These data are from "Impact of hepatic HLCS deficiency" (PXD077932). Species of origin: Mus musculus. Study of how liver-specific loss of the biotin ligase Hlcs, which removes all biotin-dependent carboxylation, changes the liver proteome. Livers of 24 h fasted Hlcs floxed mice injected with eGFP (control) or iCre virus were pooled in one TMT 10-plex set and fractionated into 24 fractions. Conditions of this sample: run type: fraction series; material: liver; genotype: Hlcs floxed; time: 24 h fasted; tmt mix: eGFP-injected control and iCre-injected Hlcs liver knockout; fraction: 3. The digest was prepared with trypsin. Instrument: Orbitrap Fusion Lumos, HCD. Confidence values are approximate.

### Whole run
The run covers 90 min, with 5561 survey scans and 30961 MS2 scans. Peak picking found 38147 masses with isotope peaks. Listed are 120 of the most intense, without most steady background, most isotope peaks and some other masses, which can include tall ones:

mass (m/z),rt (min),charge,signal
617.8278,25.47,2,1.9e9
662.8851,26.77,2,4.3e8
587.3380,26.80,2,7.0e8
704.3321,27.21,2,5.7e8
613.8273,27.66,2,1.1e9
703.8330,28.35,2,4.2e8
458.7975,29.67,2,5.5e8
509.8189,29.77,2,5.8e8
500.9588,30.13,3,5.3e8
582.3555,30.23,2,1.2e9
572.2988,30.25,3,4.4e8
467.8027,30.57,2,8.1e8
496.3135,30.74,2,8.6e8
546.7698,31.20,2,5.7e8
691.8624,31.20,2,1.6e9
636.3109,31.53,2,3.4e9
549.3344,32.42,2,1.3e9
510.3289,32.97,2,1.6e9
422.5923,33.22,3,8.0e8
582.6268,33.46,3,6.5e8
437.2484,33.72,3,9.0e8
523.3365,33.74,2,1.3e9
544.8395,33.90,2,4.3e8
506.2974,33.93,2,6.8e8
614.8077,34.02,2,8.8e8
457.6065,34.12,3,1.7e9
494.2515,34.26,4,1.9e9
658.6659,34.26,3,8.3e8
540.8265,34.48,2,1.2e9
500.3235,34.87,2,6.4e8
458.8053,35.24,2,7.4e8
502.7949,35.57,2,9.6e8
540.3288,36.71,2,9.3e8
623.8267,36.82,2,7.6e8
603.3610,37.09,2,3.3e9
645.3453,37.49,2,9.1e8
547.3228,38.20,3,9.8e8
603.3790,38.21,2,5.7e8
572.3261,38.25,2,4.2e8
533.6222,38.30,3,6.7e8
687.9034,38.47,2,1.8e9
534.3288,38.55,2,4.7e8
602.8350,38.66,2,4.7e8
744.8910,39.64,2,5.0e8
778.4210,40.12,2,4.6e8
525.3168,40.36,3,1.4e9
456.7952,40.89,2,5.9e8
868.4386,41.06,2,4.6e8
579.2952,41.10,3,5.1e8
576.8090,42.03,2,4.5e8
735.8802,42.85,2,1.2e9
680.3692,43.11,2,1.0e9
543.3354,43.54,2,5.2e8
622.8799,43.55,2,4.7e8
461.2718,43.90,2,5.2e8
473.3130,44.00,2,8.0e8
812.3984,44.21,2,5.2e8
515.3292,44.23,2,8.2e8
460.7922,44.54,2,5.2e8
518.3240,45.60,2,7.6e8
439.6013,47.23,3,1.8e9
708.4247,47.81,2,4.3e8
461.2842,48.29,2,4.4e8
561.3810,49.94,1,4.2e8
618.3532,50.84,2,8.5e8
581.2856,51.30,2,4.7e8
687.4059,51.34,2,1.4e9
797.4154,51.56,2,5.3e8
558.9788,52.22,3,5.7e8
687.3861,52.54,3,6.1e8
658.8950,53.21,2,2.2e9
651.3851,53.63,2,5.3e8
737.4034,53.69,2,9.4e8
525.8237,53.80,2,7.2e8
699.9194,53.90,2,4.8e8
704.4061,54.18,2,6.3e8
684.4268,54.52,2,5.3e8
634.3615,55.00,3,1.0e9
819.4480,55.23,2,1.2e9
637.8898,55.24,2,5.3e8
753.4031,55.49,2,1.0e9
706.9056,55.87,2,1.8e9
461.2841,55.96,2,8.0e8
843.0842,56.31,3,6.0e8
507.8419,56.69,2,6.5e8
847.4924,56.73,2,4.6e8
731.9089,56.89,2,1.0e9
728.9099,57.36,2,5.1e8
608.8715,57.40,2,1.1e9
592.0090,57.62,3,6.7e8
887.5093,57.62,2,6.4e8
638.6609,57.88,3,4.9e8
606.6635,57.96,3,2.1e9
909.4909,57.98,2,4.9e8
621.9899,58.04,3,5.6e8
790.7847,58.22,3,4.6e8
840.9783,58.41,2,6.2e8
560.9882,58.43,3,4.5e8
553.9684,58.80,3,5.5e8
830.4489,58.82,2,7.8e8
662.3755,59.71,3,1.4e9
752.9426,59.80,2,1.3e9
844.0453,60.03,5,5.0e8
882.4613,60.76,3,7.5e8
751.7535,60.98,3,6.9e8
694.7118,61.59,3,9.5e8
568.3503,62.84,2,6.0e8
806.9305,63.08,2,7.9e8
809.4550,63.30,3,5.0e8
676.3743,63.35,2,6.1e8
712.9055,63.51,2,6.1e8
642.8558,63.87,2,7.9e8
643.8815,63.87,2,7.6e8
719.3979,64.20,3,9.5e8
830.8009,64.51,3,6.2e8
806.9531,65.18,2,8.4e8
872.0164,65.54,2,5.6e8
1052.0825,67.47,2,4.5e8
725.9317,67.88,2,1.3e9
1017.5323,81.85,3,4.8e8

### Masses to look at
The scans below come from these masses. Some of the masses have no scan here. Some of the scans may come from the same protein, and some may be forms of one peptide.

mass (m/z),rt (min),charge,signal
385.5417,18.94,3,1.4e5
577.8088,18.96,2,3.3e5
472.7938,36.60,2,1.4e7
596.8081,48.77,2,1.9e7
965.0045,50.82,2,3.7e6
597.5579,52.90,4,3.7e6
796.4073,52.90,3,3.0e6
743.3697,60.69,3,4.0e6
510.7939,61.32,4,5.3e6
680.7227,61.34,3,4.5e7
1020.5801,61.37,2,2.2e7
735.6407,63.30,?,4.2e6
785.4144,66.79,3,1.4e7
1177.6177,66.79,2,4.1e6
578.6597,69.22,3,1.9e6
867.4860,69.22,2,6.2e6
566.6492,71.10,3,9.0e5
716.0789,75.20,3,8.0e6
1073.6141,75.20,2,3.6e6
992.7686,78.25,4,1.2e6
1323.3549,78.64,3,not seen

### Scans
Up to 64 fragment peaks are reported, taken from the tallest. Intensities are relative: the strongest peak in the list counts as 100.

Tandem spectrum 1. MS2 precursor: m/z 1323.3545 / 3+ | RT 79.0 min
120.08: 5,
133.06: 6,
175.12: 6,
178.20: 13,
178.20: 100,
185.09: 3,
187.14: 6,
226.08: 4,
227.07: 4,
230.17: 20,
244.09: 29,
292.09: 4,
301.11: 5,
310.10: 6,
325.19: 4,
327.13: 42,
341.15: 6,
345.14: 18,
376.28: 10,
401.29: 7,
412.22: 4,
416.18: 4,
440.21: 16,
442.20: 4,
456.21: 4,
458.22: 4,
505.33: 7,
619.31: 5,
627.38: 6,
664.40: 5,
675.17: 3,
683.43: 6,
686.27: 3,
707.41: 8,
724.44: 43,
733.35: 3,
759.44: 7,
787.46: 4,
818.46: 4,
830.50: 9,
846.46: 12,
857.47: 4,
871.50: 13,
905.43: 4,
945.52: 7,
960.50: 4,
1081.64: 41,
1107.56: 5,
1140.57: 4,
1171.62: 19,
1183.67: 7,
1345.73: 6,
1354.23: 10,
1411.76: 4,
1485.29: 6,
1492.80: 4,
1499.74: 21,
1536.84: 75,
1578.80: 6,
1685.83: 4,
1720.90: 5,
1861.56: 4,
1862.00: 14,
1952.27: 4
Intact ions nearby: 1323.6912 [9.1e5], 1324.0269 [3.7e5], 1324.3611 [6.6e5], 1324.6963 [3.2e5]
What each peak is:
ion	m/z
y1 +R	175.12
y3 +LL	401.29
y5 +PE	627.38
y6 +P	724.44
y7 +F	871.50
y9 +PI	1081.64
y13	1536.84
y16 +PLD	1862.00
y18 2+ +FK[+229.1629]	1183.67
y21 2+ +PED	1354.23
b2 +DQ	244.09
b3 +T	345.14
b4 +I	458.22
y6-NH3	707.41
y21-NH3 2+	1345.73
b2-H2O	226.08
b2-NH3	227.07
b3-H2O	327.13
b4-H2O	440.21
internal PS	185.09
internal NPE	341.15
internal DPTQ	442.20
internal PTQE	456.21
internal FK[+229.1629]	505.33
internal PSSSLF	619.31
internal K[+229.1629]PLD	683.43
internal PEDFK[+229.1629]	846.46
imm F	120.08
cleaved tag	230.17
Hits:
1. DQTIAPSSSLFNPEDFK[+229.1629]PLDPTQEPIFPPELLR (90%)

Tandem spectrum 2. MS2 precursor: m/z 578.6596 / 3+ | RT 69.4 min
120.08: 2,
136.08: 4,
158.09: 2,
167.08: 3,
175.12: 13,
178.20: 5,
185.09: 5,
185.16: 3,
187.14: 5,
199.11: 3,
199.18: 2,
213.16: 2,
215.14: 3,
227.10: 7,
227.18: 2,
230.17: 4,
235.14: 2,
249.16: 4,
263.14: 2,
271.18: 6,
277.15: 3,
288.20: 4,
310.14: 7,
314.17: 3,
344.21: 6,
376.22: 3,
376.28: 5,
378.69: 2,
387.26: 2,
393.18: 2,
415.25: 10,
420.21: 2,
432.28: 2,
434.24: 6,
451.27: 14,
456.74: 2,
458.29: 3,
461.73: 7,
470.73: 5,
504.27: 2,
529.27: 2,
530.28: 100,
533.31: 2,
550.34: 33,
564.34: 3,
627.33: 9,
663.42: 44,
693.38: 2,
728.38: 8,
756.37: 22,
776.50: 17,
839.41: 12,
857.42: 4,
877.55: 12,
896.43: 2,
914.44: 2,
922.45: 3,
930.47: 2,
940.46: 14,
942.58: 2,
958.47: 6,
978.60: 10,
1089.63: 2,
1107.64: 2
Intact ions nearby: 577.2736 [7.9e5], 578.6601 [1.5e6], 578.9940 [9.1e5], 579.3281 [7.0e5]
What each peak is:
ion	m/z
y1 +R	175.12
y2 +L	288.20
y3 +Y	451.27
y4 +V	550.34
y5 +L	663.42
y6 +L	776.50
y7 +T	877.55
y8 +T	978.60
y9 +E	1107.64
b1 +[+229.1629]-N	344.21
b2 +A	415.25
b3 +D	530.28
b4 +P	627.33
b5 +E	756.37
b6 +T	857.42
b7 +T	958.47
y1-NH3	158.09
y2-NH3	271.18
y3-NH3	434.24
y4-NH3	533.31
y9-H2O	1089.63
b6-H2O	839.41
b7-H2O	940.46
a2	387.26
a5	728.38
a7	930.47
internal LV-CO	185.16
internal TL-CO	187.14
internal PE-CO	199.11
internal LL-CO	199.18
internal LV	213.16
internal TL	215.14
internal PE	227.10
internal LL	227.18
internal VY-CO	235.14
internal YL-CO	249.16
internal VY	263.14
internal YL	277.15
internal LVY	376.22
imm Y	136.08
cleaved tag	230.17
Hits:
1. [+229.1629]-NADPETTLLVYLR (99%)

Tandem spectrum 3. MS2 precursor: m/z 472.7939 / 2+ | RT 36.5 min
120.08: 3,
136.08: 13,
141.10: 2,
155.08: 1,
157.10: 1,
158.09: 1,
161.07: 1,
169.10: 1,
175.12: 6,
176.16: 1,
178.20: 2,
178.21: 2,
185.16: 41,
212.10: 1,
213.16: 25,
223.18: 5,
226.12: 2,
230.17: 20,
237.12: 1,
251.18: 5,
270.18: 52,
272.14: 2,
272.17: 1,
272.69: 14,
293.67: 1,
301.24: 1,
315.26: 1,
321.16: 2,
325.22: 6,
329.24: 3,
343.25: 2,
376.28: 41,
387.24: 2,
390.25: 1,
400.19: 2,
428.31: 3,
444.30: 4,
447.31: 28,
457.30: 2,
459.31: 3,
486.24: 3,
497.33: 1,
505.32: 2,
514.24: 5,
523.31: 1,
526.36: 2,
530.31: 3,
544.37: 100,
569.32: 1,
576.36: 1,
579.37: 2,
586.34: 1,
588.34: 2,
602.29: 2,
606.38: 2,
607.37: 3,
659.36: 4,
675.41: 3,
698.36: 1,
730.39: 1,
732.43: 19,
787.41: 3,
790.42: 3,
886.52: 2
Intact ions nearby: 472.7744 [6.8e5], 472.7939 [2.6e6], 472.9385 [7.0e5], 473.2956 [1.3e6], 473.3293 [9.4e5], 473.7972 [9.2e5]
What each peak is:
ion	m/z
y1 +K[+229.1629]	376.28
y2 +A	447.31
y3 +P	544.37
y4 +M	675.41
y5 +G	732.43
b2 +LV	213.16
b3 +G	270.18
b6 +MPA	569.32
y3-H2O	526.36
a2	185.16
internal PA-CO	141.10
internal VG	157.10
internal PA	169.10
cleaved tag	230.17
Hits:
1. LVGMPAK[+229.1629] (95%)

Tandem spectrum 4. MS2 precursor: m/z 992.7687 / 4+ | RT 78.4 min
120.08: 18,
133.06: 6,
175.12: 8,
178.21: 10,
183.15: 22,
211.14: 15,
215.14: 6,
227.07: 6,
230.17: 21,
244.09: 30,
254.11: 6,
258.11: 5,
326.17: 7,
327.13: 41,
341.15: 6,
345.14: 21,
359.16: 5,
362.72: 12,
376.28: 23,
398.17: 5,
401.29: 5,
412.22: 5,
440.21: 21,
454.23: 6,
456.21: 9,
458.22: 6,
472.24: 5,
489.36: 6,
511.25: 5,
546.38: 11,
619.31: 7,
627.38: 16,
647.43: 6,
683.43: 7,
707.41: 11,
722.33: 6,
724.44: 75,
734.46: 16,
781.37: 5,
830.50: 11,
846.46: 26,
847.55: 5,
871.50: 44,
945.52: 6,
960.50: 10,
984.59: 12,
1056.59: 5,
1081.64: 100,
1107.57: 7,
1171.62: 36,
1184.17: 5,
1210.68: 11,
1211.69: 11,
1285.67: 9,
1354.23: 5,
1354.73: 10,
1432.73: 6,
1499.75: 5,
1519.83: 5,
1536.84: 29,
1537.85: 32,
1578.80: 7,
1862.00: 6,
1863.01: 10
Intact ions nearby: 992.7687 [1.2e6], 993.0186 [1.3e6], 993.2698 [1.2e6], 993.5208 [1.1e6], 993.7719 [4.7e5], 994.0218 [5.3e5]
Same neutral mass as scan 1, at another charge. Recurring here: that scan's y3, y5, y6, y7, y9, y13, y16 and y21 2+.
What each peak is:
ion	m/z
y1 +R	175.12
y3 +LL	401.29
y5 +PE	627.38
y6 +P	724.44
y6 2+	362.72
y7 +F	871.50
y8 +I	984.59
y9 +P	1081.64
y10 +E	1210.68
y13 +PTQ	1536.84
y16 +PLD	1862.00
y21 2+	1354.23
b2 +DQ	244.09
b3 +T	345.14
b4 +I	458.22
y6-NH3	707.41
y13-NH3	1519.83
b2-NH3	227.07
b3-H2O	327.13
b4-H2O	440.21
b5-H2O	511.25
internal PL-CO	183.15
internal PL	211.14
internal TI	215.14
internal QE	258.11
internal PLD	326.17
internal NPE	341.15
internal TQE	359.16
internal PTQE	456.21
internal PSSSL	472.24
internal PSSSLF	619.31
internal K[+229.1629]PLD	683.43
internal PEDFK[+229.1629]	846.46
imm F	120.08
cleaved tag	230.17
y10 13C	1211.69
y21 2+ 13C	1354.73
y13 13C	1537.85
y16 13C	1863.01
Hits:
1. DQTIAPSSSLFNPEDFK[+229.1629]PLDPTQEPIFPPELLR (90%)

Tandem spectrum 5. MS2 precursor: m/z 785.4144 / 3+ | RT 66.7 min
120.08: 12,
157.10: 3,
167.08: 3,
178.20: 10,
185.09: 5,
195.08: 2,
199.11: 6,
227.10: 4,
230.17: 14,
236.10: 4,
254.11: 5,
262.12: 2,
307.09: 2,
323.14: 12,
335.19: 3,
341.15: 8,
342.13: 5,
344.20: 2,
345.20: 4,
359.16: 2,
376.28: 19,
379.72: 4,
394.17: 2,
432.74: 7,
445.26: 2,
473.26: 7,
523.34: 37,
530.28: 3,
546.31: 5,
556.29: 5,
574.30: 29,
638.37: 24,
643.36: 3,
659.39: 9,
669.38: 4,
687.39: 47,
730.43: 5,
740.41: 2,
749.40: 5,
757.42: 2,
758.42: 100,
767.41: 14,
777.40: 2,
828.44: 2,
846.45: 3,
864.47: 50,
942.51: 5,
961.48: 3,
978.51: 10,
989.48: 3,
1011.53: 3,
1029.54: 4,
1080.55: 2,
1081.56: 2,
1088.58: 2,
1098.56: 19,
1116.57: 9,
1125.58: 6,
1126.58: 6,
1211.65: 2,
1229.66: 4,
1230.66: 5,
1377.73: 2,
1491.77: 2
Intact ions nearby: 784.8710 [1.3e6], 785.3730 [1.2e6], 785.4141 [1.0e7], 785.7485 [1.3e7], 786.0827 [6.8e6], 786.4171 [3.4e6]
What each peak is:
ion	m/z
y1 +K[+229.1629]	376.28
y2 +F	523.34
y3 +D	638.37
y4 +E	767.41
y5 +P	864.47
y5 2+	432.74
y6 +N	978.51
y7 +F	1125.58
b1 +[+229.1629]-D	345.20
b2 +Q	473.26
b3 +T	574.30
b4 +I	687.39
b5 +A	758.42
b7 +PS	942.51
b8 +S	1029.54
b9 +S	1116.57
b10 +L	1229.66
y4-H2O	749.40
y5-H2O	846.45
y6-NH3	961.48
b3-H2O	556.29
b4-H2O	669.38
b5-H2O	740.41
b8-H2O	1011.53
b9-H2O	1098.56
b10-H2O	1211.65
a2	445.26
a3	546.31
a4	659.39
a5	730.43
a9	1088.58
internal PS-CO	157.10
internal PS-H2O	167.08
internal PS	185.09
internal PE-CO	199.11
internal PE	227.10
internal FN	262.12
internal NPE-H2O	323.14
internal NPE	341.15
internal PED	342.13
internal PSSS	359.16
imm F	120.08
cleaved tag	230.17
y7 13C	1126.58
b10 13C	1230.66
Hits:
1. [+229.1629]-DQTIAPSSSLFNPEDFK[+229.1629] (99%)

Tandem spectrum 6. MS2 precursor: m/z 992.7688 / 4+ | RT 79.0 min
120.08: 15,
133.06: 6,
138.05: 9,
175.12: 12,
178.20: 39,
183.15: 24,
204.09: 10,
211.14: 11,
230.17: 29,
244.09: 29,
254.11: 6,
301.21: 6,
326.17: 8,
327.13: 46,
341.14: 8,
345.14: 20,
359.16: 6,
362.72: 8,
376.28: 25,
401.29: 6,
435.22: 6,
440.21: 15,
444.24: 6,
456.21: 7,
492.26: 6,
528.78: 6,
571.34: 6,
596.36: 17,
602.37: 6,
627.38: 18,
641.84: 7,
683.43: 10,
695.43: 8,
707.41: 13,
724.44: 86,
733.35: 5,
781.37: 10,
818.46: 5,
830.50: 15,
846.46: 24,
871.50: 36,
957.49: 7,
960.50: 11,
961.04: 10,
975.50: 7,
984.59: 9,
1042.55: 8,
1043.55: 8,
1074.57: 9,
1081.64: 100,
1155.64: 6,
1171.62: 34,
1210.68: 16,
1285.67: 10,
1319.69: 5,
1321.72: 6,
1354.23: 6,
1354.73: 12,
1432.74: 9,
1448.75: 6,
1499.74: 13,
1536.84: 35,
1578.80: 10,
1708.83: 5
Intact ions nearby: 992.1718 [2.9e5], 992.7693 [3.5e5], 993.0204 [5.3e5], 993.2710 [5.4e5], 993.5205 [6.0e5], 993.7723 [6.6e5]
Same precursor as scan 4. Recurring here: scan 4's y6, y6 2+, y7, y8, y9, y10, y13 and y21 2+.
What each peak is:
ion	m/z
y1 +R	175.12
y3 +LL	401.29
y5 +PE	627.38
y6 +P	724.44
y6 2+	362.72
y7 +F	871.50
y8 +I	984.59
y9 +P	1081.64
y10 +E	1210.68
y13 +PTQ	1536.84
y21 2+	1354.23
b2 +DQ	244.09
b3 +T	345.14
y6-NH3	707.41
y11-NH3	1321.72
b3-H2O	327.13
b4-H2O	440.21
internal PL-CO	183.15
internal PL	211.14
internal PLD	326.17
internal NPE	341.14
internal TQE	359.16
internal PTQE	456.21
internal K[+229.1629]PLD	683.43
internal PEDFK[+229.1629]	846.46
imm F	120.08
cleaved tag	230.17
y21 2+ 13C	1354.73
Hits:
1. DQTIAPSSSLFNPEDFK[+229.1629]PLDPTQEPIFPPELLR (90%)

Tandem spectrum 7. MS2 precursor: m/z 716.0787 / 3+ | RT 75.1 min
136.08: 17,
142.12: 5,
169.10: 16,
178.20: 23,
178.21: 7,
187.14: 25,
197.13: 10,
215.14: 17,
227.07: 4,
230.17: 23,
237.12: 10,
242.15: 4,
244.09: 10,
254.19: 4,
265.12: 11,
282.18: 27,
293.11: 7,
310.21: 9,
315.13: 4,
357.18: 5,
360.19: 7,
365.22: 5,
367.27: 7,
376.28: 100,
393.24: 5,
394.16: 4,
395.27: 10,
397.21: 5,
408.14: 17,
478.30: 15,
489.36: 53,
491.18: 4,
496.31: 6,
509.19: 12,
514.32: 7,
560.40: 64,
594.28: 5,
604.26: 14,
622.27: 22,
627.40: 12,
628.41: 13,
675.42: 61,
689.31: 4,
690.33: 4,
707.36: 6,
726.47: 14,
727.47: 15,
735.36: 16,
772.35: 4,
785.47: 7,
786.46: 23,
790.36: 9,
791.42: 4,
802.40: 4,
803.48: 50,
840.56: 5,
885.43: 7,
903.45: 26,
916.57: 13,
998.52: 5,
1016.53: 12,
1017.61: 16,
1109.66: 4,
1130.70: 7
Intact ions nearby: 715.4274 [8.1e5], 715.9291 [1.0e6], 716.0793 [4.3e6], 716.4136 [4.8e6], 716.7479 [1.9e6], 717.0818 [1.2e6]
What each peak is:
ion	m/z
y1 +K[+229.1629]	376.28
y2 +I	489.36
y3 +A	560.40
y4 +D	675.42
y5 +Q	803.48
y6 +I	916.57
y7 +T	1017.61
y8 +I	1130.70
b2 +IT	215.14
b5 +YED	622.27
b6 +L	735.36
b8 +PA	903.45
b9 +I	1016.53
y5-H2O	785.47
y5-NH3	786.46
y5-H2O 2+	393.24
b2-H2O	197.13
b3-H2O	360.19
b5-H2O	604.26
b8-H2O	885.43
b9-H2O	998.52
a2	187.14
a5	594.28
a6	707.36
internal PA	169.10
internal TY-CO	237.12
internal IQ	242.15
internal QD	244.09
internal TY	265.12
internal LPA	282.18
internal YE	293.11
internal QDA	315.13
internal IQD	357.18
internal TYE	394.16
internal LPAI	395.27
internal DLPA	397.21
internal YED	408.14
internal PAIIT	496.31
internal TYED	509.19
imm Y	136.08
cleaved tag	230.17
Hits:
1. ITYEDLPAIITIQDAIK[+229.1629] (99%)

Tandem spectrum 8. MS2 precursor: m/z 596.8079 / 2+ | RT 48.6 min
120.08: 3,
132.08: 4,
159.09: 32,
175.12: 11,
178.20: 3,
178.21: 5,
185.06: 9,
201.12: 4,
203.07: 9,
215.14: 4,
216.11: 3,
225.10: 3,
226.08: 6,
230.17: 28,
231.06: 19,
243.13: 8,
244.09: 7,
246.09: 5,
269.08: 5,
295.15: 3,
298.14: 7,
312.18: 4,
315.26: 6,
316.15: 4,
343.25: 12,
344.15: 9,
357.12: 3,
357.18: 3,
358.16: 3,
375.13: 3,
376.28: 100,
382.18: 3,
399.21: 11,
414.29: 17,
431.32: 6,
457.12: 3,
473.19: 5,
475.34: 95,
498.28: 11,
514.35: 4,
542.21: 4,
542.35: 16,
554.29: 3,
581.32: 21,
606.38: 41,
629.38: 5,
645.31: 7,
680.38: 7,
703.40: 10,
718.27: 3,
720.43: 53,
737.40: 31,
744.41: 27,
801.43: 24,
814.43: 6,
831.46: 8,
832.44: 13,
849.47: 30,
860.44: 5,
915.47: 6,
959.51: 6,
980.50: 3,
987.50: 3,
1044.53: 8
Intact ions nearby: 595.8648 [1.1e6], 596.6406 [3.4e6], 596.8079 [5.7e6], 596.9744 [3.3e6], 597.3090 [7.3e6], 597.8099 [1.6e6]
What each peak is:
ion	m/z
y1 +K[+229.1629]	376.28
y2 +V	475.34
y3 +M	606.38
y4 +N	720.43
y5 +E	849.47
b2 +DD	231.06
b3 +I	344.15
b4 +E	473.19
b6 +NM	718.27
y4-NH3	703.40
y5-H2O	831.46
y5-NH3	832.44
a2	203.07
a3	316.15
internal IE-CO	215.14
internal EN-H2O	226.08
internal IE	243.13
internal EN	244.09
internal NM	246.09
internal ENM-H2O	357.12
internal IEN	357.18
internal DIE	358.16
internal ENM	375.13
cleaved tag	230.17
Hits:
1. DDIENMVK[+229.1629] (99%)

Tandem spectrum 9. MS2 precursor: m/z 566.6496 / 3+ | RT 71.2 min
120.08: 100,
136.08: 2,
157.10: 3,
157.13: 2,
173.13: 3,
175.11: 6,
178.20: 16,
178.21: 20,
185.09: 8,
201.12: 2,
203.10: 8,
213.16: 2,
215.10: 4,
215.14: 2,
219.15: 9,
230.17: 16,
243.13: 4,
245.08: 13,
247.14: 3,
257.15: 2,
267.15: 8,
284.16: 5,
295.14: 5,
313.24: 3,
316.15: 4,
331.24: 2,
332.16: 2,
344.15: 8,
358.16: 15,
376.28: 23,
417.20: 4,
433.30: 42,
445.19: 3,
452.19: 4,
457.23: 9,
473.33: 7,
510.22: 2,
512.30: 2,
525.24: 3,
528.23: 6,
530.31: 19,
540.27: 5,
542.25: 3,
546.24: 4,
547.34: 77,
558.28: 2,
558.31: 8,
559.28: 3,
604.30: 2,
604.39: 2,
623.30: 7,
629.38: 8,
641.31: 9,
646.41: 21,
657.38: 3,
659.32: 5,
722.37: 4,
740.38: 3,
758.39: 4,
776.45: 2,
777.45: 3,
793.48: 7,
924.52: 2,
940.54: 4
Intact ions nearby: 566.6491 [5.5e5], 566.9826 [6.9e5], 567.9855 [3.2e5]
What each peak is:
ion	m/z
y1 +K[+229.1629]	376.28
y2 +G	433.30
y3 +N	547.34
y4 +V	646.41
y5 +F	793.48
y6 +F	940.54
b2 +TT	203.10
b4 +VD	417.20
b5 +E	546.24
b6 +L	659.32
b7 +V	758.39
y3-NH3	530.31
y4-NH3	629.38
y5-NH3	776.45
b2-H2O	185.09
b3-H2O	284.16
b5-H2O	528.23
b6-H2O	641.31
b7-H2O	740.38
a2	175.11
internal TV-CO	173.13
internal TV	201.12
internal LV	213.16
internal VD	215.10
internal EL-CO	215.14
internal VF-CO	219.15
internal EL	243.13
internal DE	245.08
internal VF	247.14
internal FF-CO	267.15
internal FF	295.14
internal TVD	316.15
internal VDE	344.15
internal DEL	358.16
internal TVDE	445.19
internal VDEL	457.23
imm F	120.08
cleaved tag	230.17
Hits:
1. TTVDELVFFVNGK[+229.1629] (99%)

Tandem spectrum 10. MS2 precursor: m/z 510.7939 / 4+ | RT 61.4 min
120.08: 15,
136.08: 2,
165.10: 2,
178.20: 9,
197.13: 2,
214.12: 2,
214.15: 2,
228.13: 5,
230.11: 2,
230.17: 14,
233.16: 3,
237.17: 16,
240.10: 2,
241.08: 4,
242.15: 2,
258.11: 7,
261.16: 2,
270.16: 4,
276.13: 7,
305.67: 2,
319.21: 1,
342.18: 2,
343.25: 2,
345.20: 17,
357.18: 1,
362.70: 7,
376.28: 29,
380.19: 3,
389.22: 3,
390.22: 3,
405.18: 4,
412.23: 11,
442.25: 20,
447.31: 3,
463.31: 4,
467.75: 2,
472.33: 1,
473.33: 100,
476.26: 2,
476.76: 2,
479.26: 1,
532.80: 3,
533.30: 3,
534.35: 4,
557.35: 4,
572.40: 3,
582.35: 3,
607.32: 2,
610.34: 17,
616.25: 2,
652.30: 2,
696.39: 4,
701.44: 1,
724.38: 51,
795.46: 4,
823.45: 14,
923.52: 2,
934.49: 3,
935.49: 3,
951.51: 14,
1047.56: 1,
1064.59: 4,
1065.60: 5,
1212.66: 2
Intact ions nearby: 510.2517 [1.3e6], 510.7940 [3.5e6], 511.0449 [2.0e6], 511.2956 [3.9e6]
What each peak is:
ion	m/z
y1 +K[+229.1629]	376.28
y2 +P	473.33
y2 2+	237.17
y3 +V	572.40
y4 +E	701.44
b1 +[+229.1629]-D	345.20
b2 +P	442.25
b4 +PA	610.34
b5 +N	724.38
b6 +V	823.45
b7 +Q	951.51
b8 +L	1064.59
b7-NH3	934.49
b8-NH3	1047.56
a4	582.35
a5	696.39
a6	795.46
a7	923.52
internal VP	197.13
internal NV	214.12
internal QL-CO	214.15
internal VQ	228.13
internal QE-CO	230.11
internal LF-CO	233.16
internal QE-H2O	240.10
internal QL	242.15
internal QE	258.11
internal LF	261.16
internal FQ	276.13
internal NVQ	342.18
internal QEV	357.18
internal PPAN	380.19
internal QLF	389.22
internal FQE	405.18
internal PPANV	479.26
internal PPANVQ	607.32
imm F	120.08
cleaved tag	230.17
b7-NH3 13C	935.49
b8 13C	1065.60
Hits:
1. [+229.1629]-DPPANVQLFQEVPK[+229.1629] (99%)

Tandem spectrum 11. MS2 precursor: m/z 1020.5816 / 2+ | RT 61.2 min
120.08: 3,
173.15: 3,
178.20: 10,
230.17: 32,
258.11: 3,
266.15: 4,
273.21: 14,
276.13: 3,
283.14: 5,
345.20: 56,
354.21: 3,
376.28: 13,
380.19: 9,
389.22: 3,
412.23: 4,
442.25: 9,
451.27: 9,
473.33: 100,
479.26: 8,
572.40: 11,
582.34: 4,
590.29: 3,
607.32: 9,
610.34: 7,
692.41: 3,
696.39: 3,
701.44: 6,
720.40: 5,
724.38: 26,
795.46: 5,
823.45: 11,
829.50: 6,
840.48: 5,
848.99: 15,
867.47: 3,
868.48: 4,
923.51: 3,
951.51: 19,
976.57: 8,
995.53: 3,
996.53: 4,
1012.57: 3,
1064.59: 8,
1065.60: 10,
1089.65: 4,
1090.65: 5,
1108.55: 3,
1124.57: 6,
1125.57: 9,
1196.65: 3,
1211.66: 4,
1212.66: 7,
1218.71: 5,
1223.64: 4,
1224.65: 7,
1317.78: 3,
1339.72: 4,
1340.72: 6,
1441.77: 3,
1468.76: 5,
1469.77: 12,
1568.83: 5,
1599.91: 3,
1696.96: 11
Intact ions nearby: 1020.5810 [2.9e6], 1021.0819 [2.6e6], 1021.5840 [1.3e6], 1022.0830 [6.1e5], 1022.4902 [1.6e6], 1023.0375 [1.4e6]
The same neutral mass as scan 10, in a different charge state and at about the same time. The peaks in common include scan 10's b5, b6, b7, b8, y1, y2, y3 and y4.
What each peak is:
ion	m/z
y1 +K[+229.1629]	376.28
y2 +P	473.33
y3 +V	572.40
y4 +E	701.44
y5 +Q	829.50
y6 +F	976.57
y7 +L	1089.65
b1 +[+229.1629]-D	345.20
b2 +P	442.25
b4 +PA	610.34
b5 +N	724.38
b6 +V	823.45
b7 +Q	951.51
b8 +L	1064.59
b9 +F	1211.66
b10 +Q	1339.72
b11 +E	1468.76
a4	582.34
a5	696.39
a6	795.46
a7	923.51
internal QE	258.11
internal PPA	266.15
internal FQ	276.13
internal PAN	283.14
internal PPAN	380.19
internal QLF	389.22
internal PPANV	479.26
internal PPANVQ	607.32
imm F	120.08
cleaved tag	230.17
b8 13C	1065.60
y7 13C	1090.65
Hits:
1. [+229.1629]-DPPANVQLFQEVPK[+229.1629] (99%)

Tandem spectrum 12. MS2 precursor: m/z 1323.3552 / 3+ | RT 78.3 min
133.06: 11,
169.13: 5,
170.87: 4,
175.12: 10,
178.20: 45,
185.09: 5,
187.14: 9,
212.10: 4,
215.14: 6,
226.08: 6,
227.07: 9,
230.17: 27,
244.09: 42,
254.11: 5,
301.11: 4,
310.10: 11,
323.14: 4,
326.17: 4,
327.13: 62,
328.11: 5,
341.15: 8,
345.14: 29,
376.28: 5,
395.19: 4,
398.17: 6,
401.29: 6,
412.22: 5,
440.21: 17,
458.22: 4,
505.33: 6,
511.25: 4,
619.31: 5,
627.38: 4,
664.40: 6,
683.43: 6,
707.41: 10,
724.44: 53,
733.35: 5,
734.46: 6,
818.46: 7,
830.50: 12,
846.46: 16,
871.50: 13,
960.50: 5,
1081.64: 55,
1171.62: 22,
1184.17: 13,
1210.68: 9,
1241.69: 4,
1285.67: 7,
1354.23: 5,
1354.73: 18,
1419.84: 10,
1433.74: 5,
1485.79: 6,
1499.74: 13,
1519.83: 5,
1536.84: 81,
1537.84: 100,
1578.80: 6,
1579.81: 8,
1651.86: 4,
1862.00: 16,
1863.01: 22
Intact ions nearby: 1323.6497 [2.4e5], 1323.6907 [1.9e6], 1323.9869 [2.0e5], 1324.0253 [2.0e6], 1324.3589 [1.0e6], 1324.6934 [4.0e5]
Same neutral mass as scan 4, in a different charge state and at about the same time. Shared peaks include scan 4's y5, y6, y7, y9, y10, y13, y16 and y21 2+.
What each peak is:
ion	m/z
y1 +R	175.12
y3 +LL	401.29
y5 +PE	627.38
y6 +P	724.44
y7 +F	871.50
y9 +PI	1081.64
y10 +E	1210.68
y13 +PTQ	1536.84
y14 +D	1651.86
y16 +PL	1862.00
y21 2+	1354.23
b2 +DQ	244.09
b3 +T	345.14
b4 +I	458.22
y6-NH3	707.41
b2-H2O	226.08
b2-NH3	227.07
b3-H2O	327.13
b3-NH3	328.11
b4-H2O	440.21
b5-H2O	511.25
internal PS	185.09
internal TI-CO	187.14
internal NP	212.10
internal TI	215.14
internal NPE-H2O	323.14
internal PLD	326.17
internal NPE	341.15
internal FK[+229.1629]	505.33
internal PSSSLF	619.31
internal K[+229.1629]PLD	683.43
internal PEDFK[+229.1629]	846.46
cleaved tag	230.17
y13 13C	1537.84
y16 13C	1863.01
Hits:
1. DQTIAPSSSLFNPEDFK[+229.1629]PLDPTQEPIFPPELLR (90%)

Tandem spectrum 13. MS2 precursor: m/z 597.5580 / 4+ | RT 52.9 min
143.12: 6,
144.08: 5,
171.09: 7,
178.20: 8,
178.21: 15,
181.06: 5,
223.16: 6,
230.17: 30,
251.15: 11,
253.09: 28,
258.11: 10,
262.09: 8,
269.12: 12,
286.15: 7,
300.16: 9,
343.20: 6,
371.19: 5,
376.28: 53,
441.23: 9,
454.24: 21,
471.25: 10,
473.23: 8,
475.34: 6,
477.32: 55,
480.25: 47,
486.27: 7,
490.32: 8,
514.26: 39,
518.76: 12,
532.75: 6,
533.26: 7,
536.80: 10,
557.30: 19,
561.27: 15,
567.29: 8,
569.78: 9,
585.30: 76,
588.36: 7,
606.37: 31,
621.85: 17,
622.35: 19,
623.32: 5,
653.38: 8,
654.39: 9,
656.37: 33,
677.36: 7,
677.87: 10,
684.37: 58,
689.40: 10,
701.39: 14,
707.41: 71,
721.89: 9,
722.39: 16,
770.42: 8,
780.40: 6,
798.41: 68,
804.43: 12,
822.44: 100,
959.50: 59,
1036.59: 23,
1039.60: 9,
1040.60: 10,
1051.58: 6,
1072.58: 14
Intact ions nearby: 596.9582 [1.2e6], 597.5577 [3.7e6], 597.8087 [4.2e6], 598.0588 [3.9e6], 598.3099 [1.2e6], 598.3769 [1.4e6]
What each peak is:
ion	m/z
y1 +K[+229.1629]	376.28
y2 +T	477.32
y3 +E	606.37
y4 +T	707.41
y5 +D	822.44
y6 +H	959.50
y6 2+	480.25
y7 +I	1072.58
y7 2+	536.80
y9 2+ +GI	621.85
y11 2+ +AE	721.89
b2 +ER	286.15
b4 +VE	514.26
b5 +A	585.30
b6 +V	684.37
b7 +N	798.41
b8 2+ +M[+15.9949]	473.23
y3-H2O	588.36
y4-H2O	689.40
y5-H2O	804.43
y6-H2O 2+	471.25
y10-H2O 2+	677.36
b2-NH3	269.12
b5-H2O	567.29
b7-H2O	780.40
a4	486.27
a5	557.30
a6	656.37
a7	770.42
internal IH-CO	223.16
internal IH	251.15
internal HD	253.09
internal AEG	258.11
internal NM[+15.9949]	262.09
internal VEA	300.16
internal AEGI	371.19
cleaved tag	230.17
y9 2+ 13C	622.35
y10-H2O 2+ 13C	677.87
y11 2+ 13C	722.39
Hits:
1. ERVEAVNM[+15.9949]AEGIIHDTETK[+229.1629] (99%)

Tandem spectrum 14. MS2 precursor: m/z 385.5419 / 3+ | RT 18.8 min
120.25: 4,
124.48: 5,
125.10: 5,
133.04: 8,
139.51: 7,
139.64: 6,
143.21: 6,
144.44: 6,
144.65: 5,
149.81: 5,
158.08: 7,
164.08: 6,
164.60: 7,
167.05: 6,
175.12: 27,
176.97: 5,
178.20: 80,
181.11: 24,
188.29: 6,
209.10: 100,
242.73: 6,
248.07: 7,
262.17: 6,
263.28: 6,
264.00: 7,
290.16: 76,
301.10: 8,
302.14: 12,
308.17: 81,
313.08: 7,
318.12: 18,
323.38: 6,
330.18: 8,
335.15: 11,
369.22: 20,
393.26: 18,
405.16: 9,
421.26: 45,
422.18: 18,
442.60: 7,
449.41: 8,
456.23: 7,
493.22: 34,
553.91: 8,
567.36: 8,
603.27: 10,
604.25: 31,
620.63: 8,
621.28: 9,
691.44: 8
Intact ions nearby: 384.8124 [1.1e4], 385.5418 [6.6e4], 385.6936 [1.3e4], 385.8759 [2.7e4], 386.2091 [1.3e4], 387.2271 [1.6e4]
What each peak is:
ion	m/z
y1 +R	175.12
y2 +C[+57.0215]	335.15
y3 +S	422.18
y4 +A	493.22
y5 +Q	621.28
b2 +HA	209.10
b3 +V	308.17
b4 +L	421.26
y2-NH3	318.12
y3-NH3	405.16
y5-H2O	603.27
y5-NH3	604.25
y5-H2O 2+	302.14
b3-H2O	290.16
a2	181.11
a4	393.26
internal SC[+57.0215]	248.07
imm C(cam)	133.04
Hits:
1. HAVLIQASC[+57.0215]R (99%)

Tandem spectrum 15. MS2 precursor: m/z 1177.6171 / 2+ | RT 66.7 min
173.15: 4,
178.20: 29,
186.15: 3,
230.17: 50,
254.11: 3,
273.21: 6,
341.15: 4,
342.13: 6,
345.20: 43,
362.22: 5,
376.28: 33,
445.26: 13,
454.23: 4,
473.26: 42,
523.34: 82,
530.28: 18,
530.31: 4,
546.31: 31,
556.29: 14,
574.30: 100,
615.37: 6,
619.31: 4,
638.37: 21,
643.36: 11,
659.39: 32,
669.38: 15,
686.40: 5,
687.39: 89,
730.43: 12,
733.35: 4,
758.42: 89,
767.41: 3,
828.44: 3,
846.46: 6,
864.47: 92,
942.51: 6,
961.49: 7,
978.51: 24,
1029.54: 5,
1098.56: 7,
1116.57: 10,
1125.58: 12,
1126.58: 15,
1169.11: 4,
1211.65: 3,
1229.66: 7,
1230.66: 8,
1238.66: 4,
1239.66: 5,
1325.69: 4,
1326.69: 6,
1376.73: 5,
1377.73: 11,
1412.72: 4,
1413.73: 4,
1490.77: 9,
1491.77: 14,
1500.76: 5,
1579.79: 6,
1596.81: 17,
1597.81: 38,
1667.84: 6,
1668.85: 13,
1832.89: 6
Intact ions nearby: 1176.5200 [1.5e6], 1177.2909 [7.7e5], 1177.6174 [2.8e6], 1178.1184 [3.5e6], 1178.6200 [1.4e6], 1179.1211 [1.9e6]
The same neutral mass as scan 5, at another charge and at about the same time. The peaks in common include scan 5's b10, y1, y2, y3, y4, y5, y6 and y7.
What each peak is:
ion	m/z
y1 +K[+229.1629]	376.28
y2 +F	523.34
y3 +D	638.37
y4 +E	767.41
y5 +P	864.47
y6 +N	978.51
y7 +F	1125.58
y8 +L	1238.66
y9 +S	1325.69
y10 +S	1412.72
y12 +PS	1596.81
y13 +A	1667.84
b1 +[+229.1629]-D	345.20
b2 +Q	473.26
b3 +T	574.30
b4 +I	687.39
b5 +A	758.42
b7 +PS	942.51
b8 +S	1029.54
b9 +S	1116.57
b10 +L	1229.66
b11 +F	1376.73
b12 +N	1490.77
y5-H2O	846.46
y6-NH3	961.49
y12-NH3	1579.79
b3-H2O	556.29
b4-H2O	669.38
b9-H2O	1098.56
b10-H2O	1211.65
a2	445.26
a3	546.31
a4	659.39
a5	730.43
prec-NH3 2+	1169.11
internal NPE	341.15
internal PED	342.13
internal PSSSLF	619.31
cleaved tag	230.17
y7 13C	1126.58
b10 13C	1230.66
y8 13C	1239.66
y10 13C	1413.73
b12 13C	1491.77
Hits:
1. [+229.1629]-DQTIAPSSSLFNPEDFK[+229.1629] (99%)

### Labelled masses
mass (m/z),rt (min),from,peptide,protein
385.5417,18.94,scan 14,HAVLIQASC[+57.0215]R,Mocs1
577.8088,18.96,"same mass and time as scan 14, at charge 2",HAVLIQASC[+57.0215]R,Mocs1
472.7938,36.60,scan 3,LVGMPAK[+229.1629],Hspa9
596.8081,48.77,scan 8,DDIENMVK[+229.1629],Hspa9
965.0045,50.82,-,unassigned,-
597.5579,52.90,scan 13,ERVEAVNM[+15.9949]AEGIIHDTETK[+229.1629],Hspa9
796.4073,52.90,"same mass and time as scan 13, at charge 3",ERVEAVNM[+15.9949]AEGIIHDTETK[+229.1629],Hspa9
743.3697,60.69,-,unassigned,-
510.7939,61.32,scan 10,[+229.1629]-DPPANVQLFQEVPK[+229.1629],Xdh
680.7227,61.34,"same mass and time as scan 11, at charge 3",[+229.1629]-DPPANVQLFQEVPK[+229.1629],Xdh
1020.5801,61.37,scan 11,[+229.1629]-DPPANVQLFQEVPK[+229.1629],Xdh
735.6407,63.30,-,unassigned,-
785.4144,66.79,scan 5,[+229.1629]-DQTIAPSSSLFNPEDFK[+229.1629],Xdh
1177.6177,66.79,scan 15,[+229.1629]-DQTIAPSSSLFNPEDFK[+229.1629],Xdh
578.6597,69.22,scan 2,[+229.1629]-NADPETTLLVYLR,Xdh
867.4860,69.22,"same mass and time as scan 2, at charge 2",[+229.1629]-NADPETTLLVYLR,Xdh
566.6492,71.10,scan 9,TTVDELVFFVNGK[+229.1629],Xdh
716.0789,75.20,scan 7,ITYEDLPAIITIQDAIK[+229.1629],Xdh
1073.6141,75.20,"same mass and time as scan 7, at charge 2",ITYEDLPAIITIQDAIK[+229.1629],Xdh
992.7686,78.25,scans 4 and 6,DQTIAPSSSLFNPEDFK[+229.1629]PLDPTQEPIFPPELLR,Xdh
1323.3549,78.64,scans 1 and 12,DQTIAPSSSLFNPEDFK[+229.1629]PLDPTQEPIFPPELLR,Xdh

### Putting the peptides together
- Scans 1, 2, 4, 5, 6, 7, 9, 10, 11, 12 and 15: 6 peptides of Xanthine dehydrogenase/oxidase (Xdh, Q00519). These scans cover residues 4-16, 22-34, 188-220, 555-568 and 690-706 of its 1335 residues.
- Scans 3, 8 and 13: 3 peptides of Stress-70 protein, mitochondrial (Hspa9, P38647). These scans cover residues 100-106, 556-563 and 577-595 of its 679 residues.